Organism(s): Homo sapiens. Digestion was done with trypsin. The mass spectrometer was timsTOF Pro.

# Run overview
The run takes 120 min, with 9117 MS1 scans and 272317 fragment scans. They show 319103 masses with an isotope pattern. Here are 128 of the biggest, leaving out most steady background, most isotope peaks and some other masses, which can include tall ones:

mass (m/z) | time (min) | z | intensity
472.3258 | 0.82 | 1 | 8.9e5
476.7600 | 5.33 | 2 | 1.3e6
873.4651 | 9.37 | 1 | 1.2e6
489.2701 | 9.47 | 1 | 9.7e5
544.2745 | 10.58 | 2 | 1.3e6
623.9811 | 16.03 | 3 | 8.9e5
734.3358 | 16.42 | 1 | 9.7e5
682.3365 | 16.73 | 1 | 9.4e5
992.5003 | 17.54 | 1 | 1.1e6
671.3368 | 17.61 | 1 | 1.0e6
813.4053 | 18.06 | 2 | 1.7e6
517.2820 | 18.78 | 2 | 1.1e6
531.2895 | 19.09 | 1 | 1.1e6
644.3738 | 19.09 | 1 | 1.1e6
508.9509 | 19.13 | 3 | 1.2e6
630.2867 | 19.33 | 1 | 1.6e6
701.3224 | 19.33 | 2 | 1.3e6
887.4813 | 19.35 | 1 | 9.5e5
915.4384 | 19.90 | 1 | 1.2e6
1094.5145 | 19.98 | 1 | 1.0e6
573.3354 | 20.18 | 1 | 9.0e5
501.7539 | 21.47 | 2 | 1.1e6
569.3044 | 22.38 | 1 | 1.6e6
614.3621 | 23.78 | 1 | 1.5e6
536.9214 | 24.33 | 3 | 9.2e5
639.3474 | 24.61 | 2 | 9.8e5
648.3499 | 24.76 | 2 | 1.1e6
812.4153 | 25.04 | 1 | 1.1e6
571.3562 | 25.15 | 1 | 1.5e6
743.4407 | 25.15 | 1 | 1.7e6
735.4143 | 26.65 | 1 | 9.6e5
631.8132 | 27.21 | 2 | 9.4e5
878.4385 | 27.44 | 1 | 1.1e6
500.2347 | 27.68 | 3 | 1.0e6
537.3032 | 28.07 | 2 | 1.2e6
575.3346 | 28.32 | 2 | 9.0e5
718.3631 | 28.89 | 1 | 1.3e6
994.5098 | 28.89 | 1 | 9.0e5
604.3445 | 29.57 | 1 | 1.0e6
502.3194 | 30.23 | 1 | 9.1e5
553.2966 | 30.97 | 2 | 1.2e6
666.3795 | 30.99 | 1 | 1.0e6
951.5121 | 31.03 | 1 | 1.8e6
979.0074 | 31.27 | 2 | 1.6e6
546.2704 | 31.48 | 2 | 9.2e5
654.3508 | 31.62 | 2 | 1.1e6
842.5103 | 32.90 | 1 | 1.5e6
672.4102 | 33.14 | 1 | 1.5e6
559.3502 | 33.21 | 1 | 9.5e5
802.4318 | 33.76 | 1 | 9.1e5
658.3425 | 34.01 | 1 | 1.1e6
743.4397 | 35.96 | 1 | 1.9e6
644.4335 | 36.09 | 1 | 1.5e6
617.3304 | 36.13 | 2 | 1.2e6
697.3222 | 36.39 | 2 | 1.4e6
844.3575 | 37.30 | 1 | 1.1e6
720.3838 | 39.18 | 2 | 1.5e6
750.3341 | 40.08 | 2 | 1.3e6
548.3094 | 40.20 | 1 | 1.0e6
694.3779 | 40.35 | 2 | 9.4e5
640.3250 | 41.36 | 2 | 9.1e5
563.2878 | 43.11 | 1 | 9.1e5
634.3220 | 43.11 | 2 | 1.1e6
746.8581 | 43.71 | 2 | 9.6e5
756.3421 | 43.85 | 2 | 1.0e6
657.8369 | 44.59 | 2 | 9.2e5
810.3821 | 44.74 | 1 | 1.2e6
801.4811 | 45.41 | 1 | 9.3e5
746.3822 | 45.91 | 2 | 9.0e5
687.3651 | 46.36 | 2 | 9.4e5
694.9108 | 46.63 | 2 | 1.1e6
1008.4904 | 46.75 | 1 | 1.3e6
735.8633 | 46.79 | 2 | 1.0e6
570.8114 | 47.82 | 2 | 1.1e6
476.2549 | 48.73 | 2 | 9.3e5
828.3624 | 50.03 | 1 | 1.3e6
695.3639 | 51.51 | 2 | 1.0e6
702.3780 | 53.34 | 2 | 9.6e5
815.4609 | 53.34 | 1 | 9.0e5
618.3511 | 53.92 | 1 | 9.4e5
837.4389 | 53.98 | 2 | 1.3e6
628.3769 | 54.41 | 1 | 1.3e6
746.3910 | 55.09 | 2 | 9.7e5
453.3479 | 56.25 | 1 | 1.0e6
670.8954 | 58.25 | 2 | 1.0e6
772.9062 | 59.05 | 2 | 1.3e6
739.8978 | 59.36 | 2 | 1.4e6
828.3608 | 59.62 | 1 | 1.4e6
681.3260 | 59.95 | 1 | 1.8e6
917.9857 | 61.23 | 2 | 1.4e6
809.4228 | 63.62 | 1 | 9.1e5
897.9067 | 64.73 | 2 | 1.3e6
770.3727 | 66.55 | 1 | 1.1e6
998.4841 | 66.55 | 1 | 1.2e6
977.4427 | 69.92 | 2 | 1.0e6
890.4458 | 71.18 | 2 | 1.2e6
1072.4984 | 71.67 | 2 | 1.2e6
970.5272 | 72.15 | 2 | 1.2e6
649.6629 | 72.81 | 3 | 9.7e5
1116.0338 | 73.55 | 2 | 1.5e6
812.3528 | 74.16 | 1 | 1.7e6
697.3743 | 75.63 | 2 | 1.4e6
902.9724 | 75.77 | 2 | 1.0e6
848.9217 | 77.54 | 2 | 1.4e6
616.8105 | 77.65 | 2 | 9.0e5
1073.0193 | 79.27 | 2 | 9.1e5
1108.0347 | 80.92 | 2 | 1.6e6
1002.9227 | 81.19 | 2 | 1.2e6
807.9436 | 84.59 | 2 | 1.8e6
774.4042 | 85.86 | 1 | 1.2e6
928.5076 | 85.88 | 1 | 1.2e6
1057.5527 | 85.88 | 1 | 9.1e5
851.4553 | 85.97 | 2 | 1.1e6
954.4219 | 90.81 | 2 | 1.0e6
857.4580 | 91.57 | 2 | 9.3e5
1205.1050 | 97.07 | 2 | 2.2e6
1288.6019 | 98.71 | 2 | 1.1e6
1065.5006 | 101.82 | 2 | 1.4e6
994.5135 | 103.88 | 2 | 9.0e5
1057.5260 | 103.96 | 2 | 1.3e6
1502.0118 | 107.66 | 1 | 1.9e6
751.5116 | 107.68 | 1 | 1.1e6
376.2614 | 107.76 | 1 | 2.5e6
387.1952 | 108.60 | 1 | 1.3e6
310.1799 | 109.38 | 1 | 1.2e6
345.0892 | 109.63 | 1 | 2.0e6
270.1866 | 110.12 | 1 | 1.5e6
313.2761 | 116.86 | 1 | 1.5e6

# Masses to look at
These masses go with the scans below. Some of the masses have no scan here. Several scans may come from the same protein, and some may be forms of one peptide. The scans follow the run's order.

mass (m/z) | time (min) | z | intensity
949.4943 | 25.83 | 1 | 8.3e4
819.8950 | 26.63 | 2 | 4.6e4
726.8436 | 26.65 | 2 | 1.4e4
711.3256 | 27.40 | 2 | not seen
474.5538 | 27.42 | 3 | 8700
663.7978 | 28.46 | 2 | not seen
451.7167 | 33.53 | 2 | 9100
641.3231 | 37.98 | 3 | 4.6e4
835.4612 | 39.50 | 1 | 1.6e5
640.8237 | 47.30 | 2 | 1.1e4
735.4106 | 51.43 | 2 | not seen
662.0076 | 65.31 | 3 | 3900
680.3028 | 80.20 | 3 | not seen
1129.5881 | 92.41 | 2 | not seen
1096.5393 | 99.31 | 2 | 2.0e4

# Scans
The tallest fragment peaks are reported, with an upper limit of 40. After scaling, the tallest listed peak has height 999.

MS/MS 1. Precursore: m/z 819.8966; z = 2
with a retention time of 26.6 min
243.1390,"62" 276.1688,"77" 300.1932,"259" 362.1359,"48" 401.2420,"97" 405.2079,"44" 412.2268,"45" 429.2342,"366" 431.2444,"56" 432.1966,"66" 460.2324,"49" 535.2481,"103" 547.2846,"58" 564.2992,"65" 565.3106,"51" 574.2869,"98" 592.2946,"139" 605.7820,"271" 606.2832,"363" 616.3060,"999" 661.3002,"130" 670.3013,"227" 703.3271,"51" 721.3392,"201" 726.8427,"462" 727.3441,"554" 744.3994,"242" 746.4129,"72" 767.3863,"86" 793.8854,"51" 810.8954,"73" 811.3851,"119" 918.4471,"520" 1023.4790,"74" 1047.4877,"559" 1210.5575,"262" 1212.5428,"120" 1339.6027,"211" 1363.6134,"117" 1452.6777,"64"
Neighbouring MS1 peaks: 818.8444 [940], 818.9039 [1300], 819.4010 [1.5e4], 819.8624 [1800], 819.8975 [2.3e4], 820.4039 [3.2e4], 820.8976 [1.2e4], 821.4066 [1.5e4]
Annotated peaks: y2+ 276.1688, y3+ 405.2079, y5+ 616.3060, y6+ 744.3994, y7+ 918.4471, y8+ 1047.4877, y9+ 1210.5575, y9++ 605.7820, y10+ 1339.6027, y10++ 670.3013, y11+ 1452.6777, y11++ 726.8427, b3+ 300.1932, b4+ 429.2342, b5+ 592.2946, b6+ 721.3392, b8+ 1023.4790, b11+ 1363.6134, y10-H2O++ 661.3002, b5-H2O+ 574.2869, b6-H2O+ 703.3271, a4+ 401.2420, a5+ 564.2992, prec-H2O++ 810.8954, prec-NH3++ 811.3851, y9++ M+1 606.2832, y11++ M+1 727.3441
Plausible peptides: {"SVIEYEC[Propionamide]KPNETR": "99%"}
From: CB1 cannabinoid receptor-interacting protein 1 (CNRIP1, Q96F85)

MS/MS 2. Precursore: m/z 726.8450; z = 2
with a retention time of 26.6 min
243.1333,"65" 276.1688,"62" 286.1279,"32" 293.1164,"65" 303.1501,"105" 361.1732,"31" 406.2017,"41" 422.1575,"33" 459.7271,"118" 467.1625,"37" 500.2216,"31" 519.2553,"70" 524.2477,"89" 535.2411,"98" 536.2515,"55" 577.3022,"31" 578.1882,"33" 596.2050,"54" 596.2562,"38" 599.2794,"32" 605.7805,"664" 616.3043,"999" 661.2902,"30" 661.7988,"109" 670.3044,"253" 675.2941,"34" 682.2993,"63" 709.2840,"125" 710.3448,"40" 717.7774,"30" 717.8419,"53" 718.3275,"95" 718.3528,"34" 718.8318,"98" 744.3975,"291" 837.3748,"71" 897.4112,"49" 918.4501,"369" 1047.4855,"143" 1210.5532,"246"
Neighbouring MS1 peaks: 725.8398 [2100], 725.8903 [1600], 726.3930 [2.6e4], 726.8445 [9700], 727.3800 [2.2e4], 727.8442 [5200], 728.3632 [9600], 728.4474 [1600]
Against scan 1, the neutral mass is about 186.10 Da lighter. The peaks in common include that scan's y2+, y5+, y6+, y7+, y8+, y9+, y9++ and y10++. Moved by the same mass: scan 1's b4+ to 243.1333 (b2+ here), b5+ to 406.2017 (b3+ here), b6+ to 535.2411 (b4+ here), b8+ to 837.3748 (b6+ here).
Annotated peaks: y2+ 276.1688, y4+ 519.2553, y5+ 616.3043, y6+ 744.3975, y7+ 918.4501, y7++ 459.7271, y8+ 1047.4855, y8++ 524.2477, y9+ 1210.5532, y9++ 605.7805, y10++ 670.3044, b2+ 243.1333, b3+ 406.2017, b4+ 535.2411, b5+ 709.2840, b6+ 837.3748, y5-NH3+ 599.2794, y10-H2O++ 661.2902, y10-NH3++ 661.7988, prec-H2O++ 717.8419, prec-NH3++ 718.3275, int. C[Propionamide]K 303.1501, int. EYE 422.1575, int. YEC[Propionamide] 467.1625, int. EYEC[Propionamide] 596.2050, prec-NH3++ M+1 718.8318
Plausible peptides: {"IEYEC[Propionamide]KPNETR": "99%"}
From: CB1 cannabinoid receptor-interacting protein 1 (CNRIP1, Q96F85)

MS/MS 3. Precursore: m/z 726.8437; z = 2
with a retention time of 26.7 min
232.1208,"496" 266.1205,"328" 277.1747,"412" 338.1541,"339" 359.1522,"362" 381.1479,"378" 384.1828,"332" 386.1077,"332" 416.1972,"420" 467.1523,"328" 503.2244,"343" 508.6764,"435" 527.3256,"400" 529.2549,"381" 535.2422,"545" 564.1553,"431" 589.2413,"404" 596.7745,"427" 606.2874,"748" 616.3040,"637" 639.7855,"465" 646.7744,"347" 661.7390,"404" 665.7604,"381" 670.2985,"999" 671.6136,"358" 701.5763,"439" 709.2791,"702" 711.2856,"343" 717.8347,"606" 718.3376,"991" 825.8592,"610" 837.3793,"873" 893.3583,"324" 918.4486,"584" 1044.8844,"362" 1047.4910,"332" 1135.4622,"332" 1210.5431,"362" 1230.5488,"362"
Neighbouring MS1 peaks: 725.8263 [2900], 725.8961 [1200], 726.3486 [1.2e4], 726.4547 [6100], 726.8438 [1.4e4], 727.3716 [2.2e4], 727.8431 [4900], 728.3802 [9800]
The same precursor as scan 2 and at about the same time. Recurring here: scan 2's b4+, b5+, b6+, y5+, y7+, y8+, y9+ and y10++.
Annotated peaks: y5+ 616.3040, y7+ 918.4486, y8+ 1047.4910, y9+ 1210.5431, y10++ 670.2985, b4+ 535.2422, b5+ 709.2791, b6+ 837.3793, b10++ 639.7855, y9-H2O++ 596.7745, prec-H2O++ 717.8347, prec-NH3++ 718.3376
Plausible peptides: {"IEYEC[Propionamide]KPNETR": "99%"}
From: CB1 cannabinoid receptor-interacting protein 1 (CNRIP1, Q96F85)

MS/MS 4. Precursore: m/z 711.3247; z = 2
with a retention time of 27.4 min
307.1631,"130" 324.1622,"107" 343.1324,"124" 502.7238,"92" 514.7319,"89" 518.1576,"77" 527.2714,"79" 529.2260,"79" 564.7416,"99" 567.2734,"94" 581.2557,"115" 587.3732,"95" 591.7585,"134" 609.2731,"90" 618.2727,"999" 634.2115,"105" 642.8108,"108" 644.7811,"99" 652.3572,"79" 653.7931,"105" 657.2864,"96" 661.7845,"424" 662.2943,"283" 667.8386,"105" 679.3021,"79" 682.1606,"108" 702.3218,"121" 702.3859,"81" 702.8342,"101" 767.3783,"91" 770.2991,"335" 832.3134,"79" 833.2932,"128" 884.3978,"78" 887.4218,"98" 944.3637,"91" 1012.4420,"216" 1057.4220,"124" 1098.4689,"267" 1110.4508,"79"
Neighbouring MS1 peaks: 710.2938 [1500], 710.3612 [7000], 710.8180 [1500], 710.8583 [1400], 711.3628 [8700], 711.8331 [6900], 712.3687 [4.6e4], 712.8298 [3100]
Annotated peaks: y5+ 652.3572, y6+ 767.3783, y9+ 1098.4689, y10++ 618.2727, y11++ 661.7845, b3+ 324.1622, b7+ 770.2991, b9+ 1057.4220, b9++ 529.2260, b10++ 564.7416, y10-H2O++ 609.2731, b10-H2O+ 1110.4508, prec-H2O++ 702.3218
Plausible peptides: {"VSHSEDDC[Propionamide]LAFK": "99%"}
From: Complement C3 (C3, P01024)

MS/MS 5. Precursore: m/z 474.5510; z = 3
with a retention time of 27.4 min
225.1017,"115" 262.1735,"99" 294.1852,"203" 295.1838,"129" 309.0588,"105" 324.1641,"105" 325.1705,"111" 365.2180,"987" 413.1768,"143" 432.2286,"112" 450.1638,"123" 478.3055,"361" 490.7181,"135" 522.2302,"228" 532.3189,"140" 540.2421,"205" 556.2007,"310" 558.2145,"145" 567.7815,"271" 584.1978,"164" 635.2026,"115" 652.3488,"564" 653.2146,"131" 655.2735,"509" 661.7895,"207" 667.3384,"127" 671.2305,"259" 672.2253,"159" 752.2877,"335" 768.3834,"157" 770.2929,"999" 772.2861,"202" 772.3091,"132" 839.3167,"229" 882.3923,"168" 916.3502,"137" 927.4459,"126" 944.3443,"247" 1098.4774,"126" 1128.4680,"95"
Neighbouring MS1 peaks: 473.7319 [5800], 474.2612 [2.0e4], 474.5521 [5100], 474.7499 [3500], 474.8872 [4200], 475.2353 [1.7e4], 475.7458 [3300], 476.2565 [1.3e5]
The same neutral mass as scan 4, in a different charge state and at about the same time. Shared peaks include that scan's b3+, b7+, y5+, y9+ and y11++.
Annotated peaks: y2+ 294.1852, y3+ 365.2180, y4+ 478.3055, y5+ 652.3488, y7+ 882.3923, y9+ 1098.4774, y11++ 661.7895, b3+ 324.1641, b5+ 540.2421, b6+ 655.2735, b7+ 770.2929, b8+ 944.3443, b10+ 1128.4680, b5-H2O+ 522.2302, b7-H2O+ 752.2877, a8+ 916.3502
Plausible peptides: {"VSHSEDDC[Propionamide]LAFK": "99%"}
From: Complement C3 (C3, P01024)

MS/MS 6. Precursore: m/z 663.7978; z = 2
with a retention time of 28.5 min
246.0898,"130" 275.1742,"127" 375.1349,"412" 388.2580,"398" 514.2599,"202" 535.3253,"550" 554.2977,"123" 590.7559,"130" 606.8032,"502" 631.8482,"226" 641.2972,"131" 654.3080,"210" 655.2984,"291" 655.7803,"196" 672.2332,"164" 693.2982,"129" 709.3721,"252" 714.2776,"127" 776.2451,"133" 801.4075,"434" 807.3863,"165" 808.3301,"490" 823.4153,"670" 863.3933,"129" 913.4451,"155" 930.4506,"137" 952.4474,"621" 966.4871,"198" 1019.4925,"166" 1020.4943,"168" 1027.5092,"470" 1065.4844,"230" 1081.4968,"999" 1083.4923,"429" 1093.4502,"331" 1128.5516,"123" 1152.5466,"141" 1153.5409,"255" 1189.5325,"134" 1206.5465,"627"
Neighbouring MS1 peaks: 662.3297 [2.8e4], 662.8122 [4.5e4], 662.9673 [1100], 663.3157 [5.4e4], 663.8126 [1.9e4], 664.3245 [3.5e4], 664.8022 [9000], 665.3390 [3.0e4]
Annotated peaks: y2+ 275.1742, y3+ 388.2580, y4+ 535.3253, y5+ 709.3721, y6+ 823.4153, y7+ 952.4474, y8+ 1081.4968, y9+ 1152.5466, b2+ 246.0898, b3+ 375.1349
Plausible peptides: {"C[Propionamide]AEENC[Propionamide]FIQK": "99%"}
From: Complement C3 (C3, P01024)
Apparently also in the isolation window: TPTPEPAEVETR (2+, m/z 663.83): y7+ 801.4075, y8+ 930.4506, y9+ 1027.5092, y10+ 1128.5516

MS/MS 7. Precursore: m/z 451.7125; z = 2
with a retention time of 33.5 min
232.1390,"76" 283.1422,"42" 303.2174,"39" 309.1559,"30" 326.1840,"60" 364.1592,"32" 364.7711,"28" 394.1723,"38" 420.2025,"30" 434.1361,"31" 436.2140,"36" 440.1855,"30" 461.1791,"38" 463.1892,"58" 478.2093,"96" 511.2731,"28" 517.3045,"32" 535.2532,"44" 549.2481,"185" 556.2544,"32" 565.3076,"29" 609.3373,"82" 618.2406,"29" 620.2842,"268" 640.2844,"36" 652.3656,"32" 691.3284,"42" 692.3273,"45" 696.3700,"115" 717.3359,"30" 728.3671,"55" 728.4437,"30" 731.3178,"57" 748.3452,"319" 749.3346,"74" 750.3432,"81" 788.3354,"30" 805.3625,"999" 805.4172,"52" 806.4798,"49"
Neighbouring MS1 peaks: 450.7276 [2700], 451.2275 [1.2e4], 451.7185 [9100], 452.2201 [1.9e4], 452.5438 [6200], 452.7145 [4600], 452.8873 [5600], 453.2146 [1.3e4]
Annotated peaks: y2+ 232.1390, y4+ 478.2093, y5+ 549.2481, y6+ 620.2842, y7+ 691.3284, y8+ 748.3452, y9+ 805.3625, b4+ 283.1422, b7+ 556.2544, y4-NH3+ 461.1791, y8-NH3+ 731.3178, y9-NH3+ 788.3354
Plausible peptides: {"PGGAAAMDGR": "99%"}
From: Disks large homolog 3 (DLG3, Q92796)

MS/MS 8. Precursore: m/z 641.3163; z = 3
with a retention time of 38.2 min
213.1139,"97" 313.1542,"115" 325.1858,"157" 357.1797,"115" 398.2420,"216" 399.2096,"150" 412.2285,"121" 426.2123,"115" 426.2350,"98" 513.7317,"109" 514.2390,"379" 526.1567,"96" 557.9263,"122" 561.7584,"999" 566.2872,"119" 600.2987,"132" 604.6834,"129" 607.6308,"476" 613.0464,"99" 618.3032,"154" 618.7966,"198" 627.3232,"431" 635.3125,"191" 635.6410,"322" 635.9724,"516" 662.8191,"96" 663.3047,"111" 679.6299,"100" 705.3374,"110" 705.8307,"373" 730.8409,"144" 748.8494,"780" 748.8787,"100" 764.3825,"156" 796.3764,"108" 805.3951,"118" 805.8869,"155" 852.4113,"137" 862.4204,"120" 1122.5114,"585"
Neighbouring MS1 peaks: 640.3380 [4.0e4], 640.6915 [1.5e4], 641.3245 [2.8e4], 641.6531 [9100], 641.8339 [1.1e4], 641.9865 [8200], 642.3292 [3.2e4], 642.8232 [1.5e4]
Annotated peaks: y3+ 399.2096, y4+ 514.2390, y5+ 627.3232, y6+ 764.3825, y7++ 426.2123, y9+ 1122.5114, y9++ 561.7584, y10++ 618.3032, y12++ 705.3374, y13++ 748.8494, y14++ 805.3951, y15++ 862.4204, y16+++ 607.6308, b3+ 313.1542, b4+ 426.2350, b6+ 600.2987, b15++ 805.8869, y14-H2O++ 796.3764, a4+ 398.2420, prec-H2O+++ 635.3125, prec-NH3+++ 635.6410, int. PNL 325.1858, prec-NH3+++ M+1 635.9724
Plausible peptides: {"TPNLSSSLPC[Propionamide]SHLDSHR": "99%"}
From: Isoform 3 of Drebrin (DBN1, Q16643-3)

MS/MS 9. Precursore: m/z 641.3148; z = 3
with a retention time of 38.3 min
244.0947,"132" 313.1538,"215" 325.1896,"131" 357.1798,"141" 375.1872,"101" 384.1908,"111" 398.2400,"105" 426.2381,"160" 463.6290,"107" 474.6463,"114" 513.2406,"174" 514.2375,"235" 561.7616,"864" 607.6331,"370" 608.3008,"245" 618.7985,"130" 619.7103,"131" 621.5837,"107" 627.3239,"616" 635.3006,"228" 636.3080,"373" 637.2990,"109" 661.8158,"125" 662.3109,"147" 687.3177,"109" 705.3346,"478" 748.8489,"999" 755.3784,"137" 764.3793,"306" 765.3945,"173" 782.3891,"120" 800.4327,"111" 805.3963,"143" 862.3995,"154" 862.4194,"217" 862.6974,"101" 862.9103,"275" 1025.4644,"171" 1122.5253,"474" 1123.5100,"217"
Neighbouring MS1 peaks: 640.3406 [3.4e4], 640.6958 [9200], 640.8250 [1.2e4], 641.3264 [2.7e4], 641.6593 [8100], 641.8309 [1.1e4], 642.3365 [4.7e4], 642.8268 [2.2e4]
Same precursor as scan 8 and at about the same time. The peaks in common include scan 8's y6+, y9+, y9++, y12++, y13++, y14++, y15++ and y16+++.
Annotated peaks: y4+ 514.2375, y5+ 627.3239, y6+ 764.3793, y8+ 1025.4644, y8++ 513.2406, y9+ 1122.5253, y9++ 561.7616, y11++ 661.8158, y12++ 705.3346, y13++ 748.8489, y14++ 805.3963, y15++ 862.4194, y16+++ 607.6331, b3+ 313.1538, b4+ 426.2381, a4+ 398.2400, prec-H2O+++ 635.3006, int. PNL 325.1896, int. LSSS 375.1872
Plausible peptides: {"TPNLSSSLPC[Propionamide]SHLDSHR": "99%"}
From: Isoform 3 of Drebrin (DBN1, Q16643-3)

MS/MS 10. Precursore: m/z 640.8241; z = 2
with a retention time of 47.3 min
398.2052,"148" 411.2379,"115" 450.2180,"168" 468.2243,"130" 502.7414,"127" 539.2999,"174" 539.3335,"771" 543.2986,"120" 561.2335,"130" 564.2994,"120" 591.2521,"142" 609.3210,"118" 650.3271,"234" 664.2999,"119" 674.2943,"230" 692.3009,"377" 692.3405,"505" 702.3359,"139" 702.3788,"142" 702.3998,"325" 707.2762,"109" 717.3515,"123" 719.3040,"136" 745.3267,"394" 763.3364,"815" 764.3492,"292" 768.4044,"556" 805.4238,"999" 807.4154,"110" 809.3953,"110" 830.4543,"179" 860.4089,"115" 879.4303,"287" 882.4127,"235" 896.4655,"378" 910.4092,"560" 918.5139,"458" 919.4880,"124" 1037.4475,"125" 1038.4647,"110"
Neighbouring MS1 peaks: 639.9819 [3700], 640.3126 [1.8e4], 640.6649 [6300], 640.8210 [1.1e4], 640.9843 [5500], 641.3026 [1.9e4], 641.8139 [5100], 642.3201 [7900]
Annotated peaks: y3+ 450.2180, y5+ 692.3405, y6+ 805.4238, y7+ 918.5139
Plausible peptides: {"NTM[Oxidation]ILEIC[Propionamide]TR": "90%"}
From: Complement C3 (C3, P01024)

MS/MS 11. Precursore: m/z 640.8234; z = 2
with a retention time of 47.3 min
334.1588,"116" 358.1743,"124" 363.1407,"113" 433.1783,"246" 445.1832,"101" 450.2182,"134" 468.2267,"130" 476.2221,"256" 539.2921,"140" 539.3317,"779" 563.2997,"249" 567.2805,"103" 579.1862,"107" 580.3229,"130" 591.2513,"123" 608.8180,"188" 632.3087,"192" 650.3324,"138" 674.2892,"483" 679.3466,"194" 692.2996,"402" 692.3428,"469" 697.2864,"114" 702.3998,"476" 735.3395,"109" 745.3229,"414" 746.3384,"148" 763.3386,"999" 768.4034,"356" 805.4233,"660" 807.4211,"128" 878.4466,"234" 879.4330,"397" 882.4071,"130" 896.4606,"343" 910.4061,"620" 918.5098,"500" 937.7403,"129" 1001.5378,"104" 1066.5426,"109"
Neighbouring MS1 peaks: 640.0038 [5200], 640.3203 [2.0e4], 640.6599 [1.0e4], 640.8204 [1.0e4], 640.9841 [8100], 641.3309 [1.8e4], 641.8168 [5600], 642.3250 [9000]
The same precursor as scan 10 and at about the same time. Recurring here: scan 10's y3+, y5+, y6+ and y7+.
Annotated peaks: y3+ 450.2182, y4+ 563.2997, y5+ 692.3428, y6+ 805.4233, y7+ 918.5098, b4+ 476.2221, y3-NH3+ 433.1783, prec-NH3++ 632.3087
Plausible peptides: {"NTM[Oxidation]ILEIC[Propionamide]TR": "99%"}
From: Complement C3 (C3, P01024)

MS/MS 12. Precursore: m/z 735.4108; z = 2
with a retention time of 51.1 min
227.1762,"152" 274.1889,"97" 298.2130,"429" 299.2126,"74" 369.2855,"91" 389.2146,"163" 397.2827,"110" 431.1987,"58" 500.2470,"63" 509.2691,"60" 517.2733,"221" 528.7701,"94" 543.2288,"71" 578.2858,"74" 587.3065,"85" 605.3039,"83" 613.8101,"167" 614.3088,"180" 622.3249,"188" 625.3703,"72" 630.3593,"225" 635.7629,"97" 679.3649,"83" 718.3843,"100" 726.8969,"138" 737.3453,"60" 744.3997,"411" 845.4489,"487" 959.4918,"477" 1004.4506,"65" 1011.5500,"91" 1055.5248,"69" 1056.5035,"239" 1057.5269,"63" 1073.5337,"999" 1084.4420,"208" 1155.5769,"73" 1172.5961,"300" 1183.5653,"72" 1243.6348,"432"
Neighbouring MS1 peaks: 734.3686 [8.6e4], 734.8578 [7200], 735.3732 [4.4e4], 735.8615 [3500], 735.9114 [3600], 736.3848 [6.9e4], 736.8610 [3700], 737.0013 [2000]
Annotated peaks: y2+ 274.1889, y3+ 389.2146, y4+ 517.2733, y5+ 630.3593, y6+ 744.3997, y7+ 845.4489, y8+ 959.4918, y9+ 1073.5337, y10+ 1172.5961, y11+ 1243.6348, y11++ 622.3249, b2+ 227.1762, b3+ 298.2130, b4+ 397.2827, b6+ 625.3703, y4-NH3+ 500.2470, y9-H2O+ 1055.5248, y9-NH3+ 1056.5035, y10-NH3+ 1155.5769, y10-NH3++ 578.2858, y11-NH3++ 613.8101, a4+ 369.2855, prec-NH3++ 726.8969, y11-NH3++ M+1 614.3088
Plausible peptides: {"LLAVNNTNLQDVR": "99%"}
From: Disks large homolog 3 (DLG3, Q92796)

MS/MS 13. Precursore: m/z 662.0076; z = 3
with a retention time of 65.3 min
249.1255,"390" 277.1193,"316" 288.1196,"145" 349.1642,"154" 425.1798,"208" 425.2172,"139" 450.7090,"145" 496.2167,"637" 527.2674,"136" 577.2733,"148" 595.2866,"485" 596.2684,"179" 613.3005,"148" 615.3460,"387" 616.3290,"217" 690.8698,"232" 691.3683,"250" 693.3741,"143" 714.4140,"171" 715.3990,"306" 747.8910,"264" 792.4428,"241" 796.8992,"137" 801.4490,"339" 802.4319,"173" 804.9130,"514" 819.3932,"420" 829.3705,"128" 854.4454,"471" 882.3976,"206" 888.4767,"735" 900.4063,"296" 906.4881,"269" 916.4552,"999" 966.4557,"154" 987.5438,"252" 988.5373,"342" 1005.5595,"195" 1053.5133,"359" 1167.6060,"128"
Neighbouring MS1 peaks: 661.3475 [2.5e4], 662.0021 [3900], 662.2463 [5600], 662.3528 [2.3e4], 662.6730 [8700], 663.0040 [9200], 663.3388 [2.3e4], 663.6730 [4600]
Annotated peaks: y2+ 349.1642, y4+ 577.2733, y6+ 819.3932, y7+ 916.4552, y8+ 1053.5133, y8++ 527.2674, y11++ 690.8698, y12++ 747.8910, y13++ 804.9130, y14++ 854.4454, b2+ 277.1193, a2+ 249.1255, y11++ M+1 691.3683
Plausible peptides: {"FEVNNTILHPEIVEC[Propionamide]R": "99%"}
From: Xaa-Pro dipeptidase (PEPD, P12955)

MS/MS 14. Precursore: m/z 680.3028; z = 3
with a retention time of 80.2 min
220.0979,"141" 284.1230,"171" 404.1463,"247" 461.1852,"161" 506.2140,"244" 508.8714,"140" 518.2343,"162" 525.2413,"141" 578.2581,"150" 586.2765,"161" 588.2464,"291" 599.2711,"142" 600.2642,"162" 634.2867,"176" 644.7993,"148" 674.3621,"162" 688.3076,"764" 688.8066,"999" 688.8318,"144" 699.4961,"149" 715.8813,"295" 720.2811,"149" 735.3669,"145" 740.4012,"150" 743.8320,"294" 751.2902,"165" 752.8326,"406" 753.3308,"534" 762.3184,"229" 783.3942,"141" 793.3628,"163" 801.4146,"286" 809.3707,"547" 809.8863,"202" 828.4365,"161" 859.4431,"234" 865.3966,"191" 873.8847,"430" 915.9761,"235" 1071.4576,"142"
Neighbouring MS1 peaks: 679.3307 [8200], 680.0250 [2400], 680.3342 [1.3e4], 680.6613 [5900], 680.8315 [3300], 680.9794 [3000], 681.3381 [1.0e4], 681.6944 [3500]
Annotated peaks: y4+ 599.2711, y5+ 762.3184, y8++ 588.2464, y9++ 644.7993, y10++ 688.3076, y11++ 752.8326, y12++ 809.3707, y13++ 873.8847, y11-H2O++ 743.8320, y13-NH3++ 865.3966, b3-H2O+ 404.1463, y10++ M+1 688.8066, y11++ M+1 753.3308
Plausible peptides: {"EYELESLFEHYC[Propionamide]YSR": "99%"}
From: Xaa-Pro dipeptidase (PEPD, P12955)

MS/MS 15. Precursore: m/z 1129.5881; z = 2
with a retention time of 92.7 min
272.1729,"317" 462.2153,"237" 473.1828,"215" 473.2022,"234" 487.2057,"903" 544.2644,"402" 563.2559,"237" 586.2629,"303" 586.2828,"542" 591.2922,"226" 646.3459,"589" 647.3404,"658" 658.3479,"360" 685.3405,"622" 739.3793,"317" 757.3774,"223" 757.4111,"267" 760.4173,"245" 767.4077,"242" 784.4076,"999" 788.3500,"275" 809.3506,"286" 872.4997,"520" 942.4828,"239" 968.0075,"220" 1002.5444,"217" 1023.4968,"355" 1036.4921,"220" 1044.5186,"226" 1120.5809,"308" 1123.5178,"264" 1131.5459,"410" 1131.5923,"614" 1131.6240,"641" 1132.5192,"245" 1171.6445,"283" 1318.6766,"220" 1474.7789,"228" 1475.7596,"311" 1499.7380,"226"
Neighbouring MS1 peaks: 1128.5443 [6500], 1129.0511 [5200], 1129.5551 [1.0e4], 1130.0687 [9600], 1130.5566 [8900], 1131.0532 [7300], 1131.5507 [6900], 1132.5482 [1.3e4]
Annotated peaks: y2+ 272.1729, y5+ 646.3459, y7+ 872.4997, y10+ 1171.6445, y13+ 1474.7789, b4+ 487.2057, b5+ 586.2629, b6+ 685.3405, b7+ 784.4076, b14+ 1499.7380, prec-H2O++ 1120.5809
Plausible peptides: {"IEEDVVVTDSGIELLTC[Propionamide]VPR": "90%"}
From: Xaa-Pro dipeptidase (PEPD, P12955)

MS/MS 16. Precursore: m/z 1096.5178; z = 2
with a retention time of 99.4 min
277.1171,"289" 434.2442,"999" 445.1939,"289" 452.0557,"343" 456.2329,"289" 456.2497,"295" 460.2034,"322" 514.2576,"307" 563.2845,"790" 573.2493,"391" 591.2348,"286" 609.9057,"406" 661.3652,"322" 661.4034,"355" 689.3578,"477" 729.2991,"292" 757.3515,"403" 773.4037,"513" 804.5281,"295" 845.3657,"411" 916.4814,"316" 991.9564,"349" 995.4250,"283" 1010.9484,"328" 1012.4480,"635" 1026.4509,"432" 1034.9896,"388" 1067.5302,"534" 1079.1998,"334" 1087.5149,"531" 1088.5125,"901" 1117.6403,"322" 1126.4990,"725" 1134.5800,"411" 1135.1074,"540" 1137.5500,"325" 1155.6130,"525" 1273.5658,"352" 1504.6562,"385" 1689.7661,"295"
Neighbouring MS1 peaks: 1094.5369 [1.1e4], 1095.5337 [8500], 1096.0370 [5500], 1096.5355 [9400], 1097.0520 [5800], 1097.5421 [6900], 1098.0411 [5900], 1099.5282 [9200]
Annotated peaks: y3+ 434.2442, y4+ 563.2845, y7+ 1012.4480, y8+ 1126.4990, y9+ 1273.5658, y12+ 1689.7661, y12++ 845.3657, b5+ 689.3578, y7-NH3+ 995.4250, a5+ 661.3652, prec-H2O++ 1087.5149
Plausible peptides: {"ILEFWTEFNC[Propionamide]FQEC[Propionamide]LK": "90%"}
From: Isoleucine--tRNA ligase, cytoplasmic (IARS1, P41252)

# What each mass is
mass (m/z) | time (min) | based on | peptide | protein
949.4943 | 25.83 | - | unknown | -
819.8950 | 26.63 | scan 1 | SVIEYEC[Propionamide]KPNETR | CNRIP1
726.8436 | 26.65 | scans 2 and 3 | IEYEC[Propionamide]KPNETR | CNRIP1
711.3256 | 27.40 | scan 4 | VSHSEDDC[Propionamide]LAFK | C3
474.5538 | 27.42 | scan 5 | VSHSEDDC[Propionamide]LAFK | C3
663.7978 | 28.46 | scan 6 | C[Propionamide]AEENC[Propionamide]FIQK | C3
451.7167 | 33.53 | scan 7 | PGGAAAMDGR | DLG3
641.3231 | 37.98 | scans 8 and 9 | TPNLSSSLPC[Propionamide]SHLDSHR | DBN1
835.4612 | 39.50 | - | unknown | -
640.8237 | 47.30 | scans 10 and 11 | NTM[Oxidation]ILEIC[Propionamide]TR | C3
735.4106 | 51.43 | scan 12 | LLAVNNTNLQDVR | DLG3
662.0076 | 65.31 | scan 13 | FEVNNTILHPEIVEC[Propionamide]R | PEPD
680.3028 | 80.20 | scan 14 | EYELESLFEHYC[Propionamide]YSR | PEPD
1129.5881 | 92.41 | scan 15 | IEEDVVVTDSGIELLTC[Propionamide]VPR | PEPD
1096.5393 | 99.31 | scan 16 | ILEFWTEFNC[Propionamide]FQEC[Propionamide]LK | IARS1

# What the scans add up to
- Scans 1, 2 and 3: 2 peptides of CB1 cannabinoid receptor-interacting protein 1 (CNRIP1, Q96F85). These scans cover residues 141-153 of its 164 residues.
- Scans 4, 5, 6, 10 and 11: 3 peptides of Complement C3 (C3, P01024). These scans cover residues 1382-1391, 1451-1462 and 1513-1522 of its 1663 residues.
- Scans 7 and 12: 2 peptides of Disks large homolog 3 (DLG3, Q92796). These scans cover residues 167-176 and 278-290 of its 817 residues.
- Scans 13, 14 and 15: 3 peptides of Xaa-Pro dipeptidase (PEPD, P12955). These scans cover residues 169-184, 219-233 and 451-470 of its 493 residues.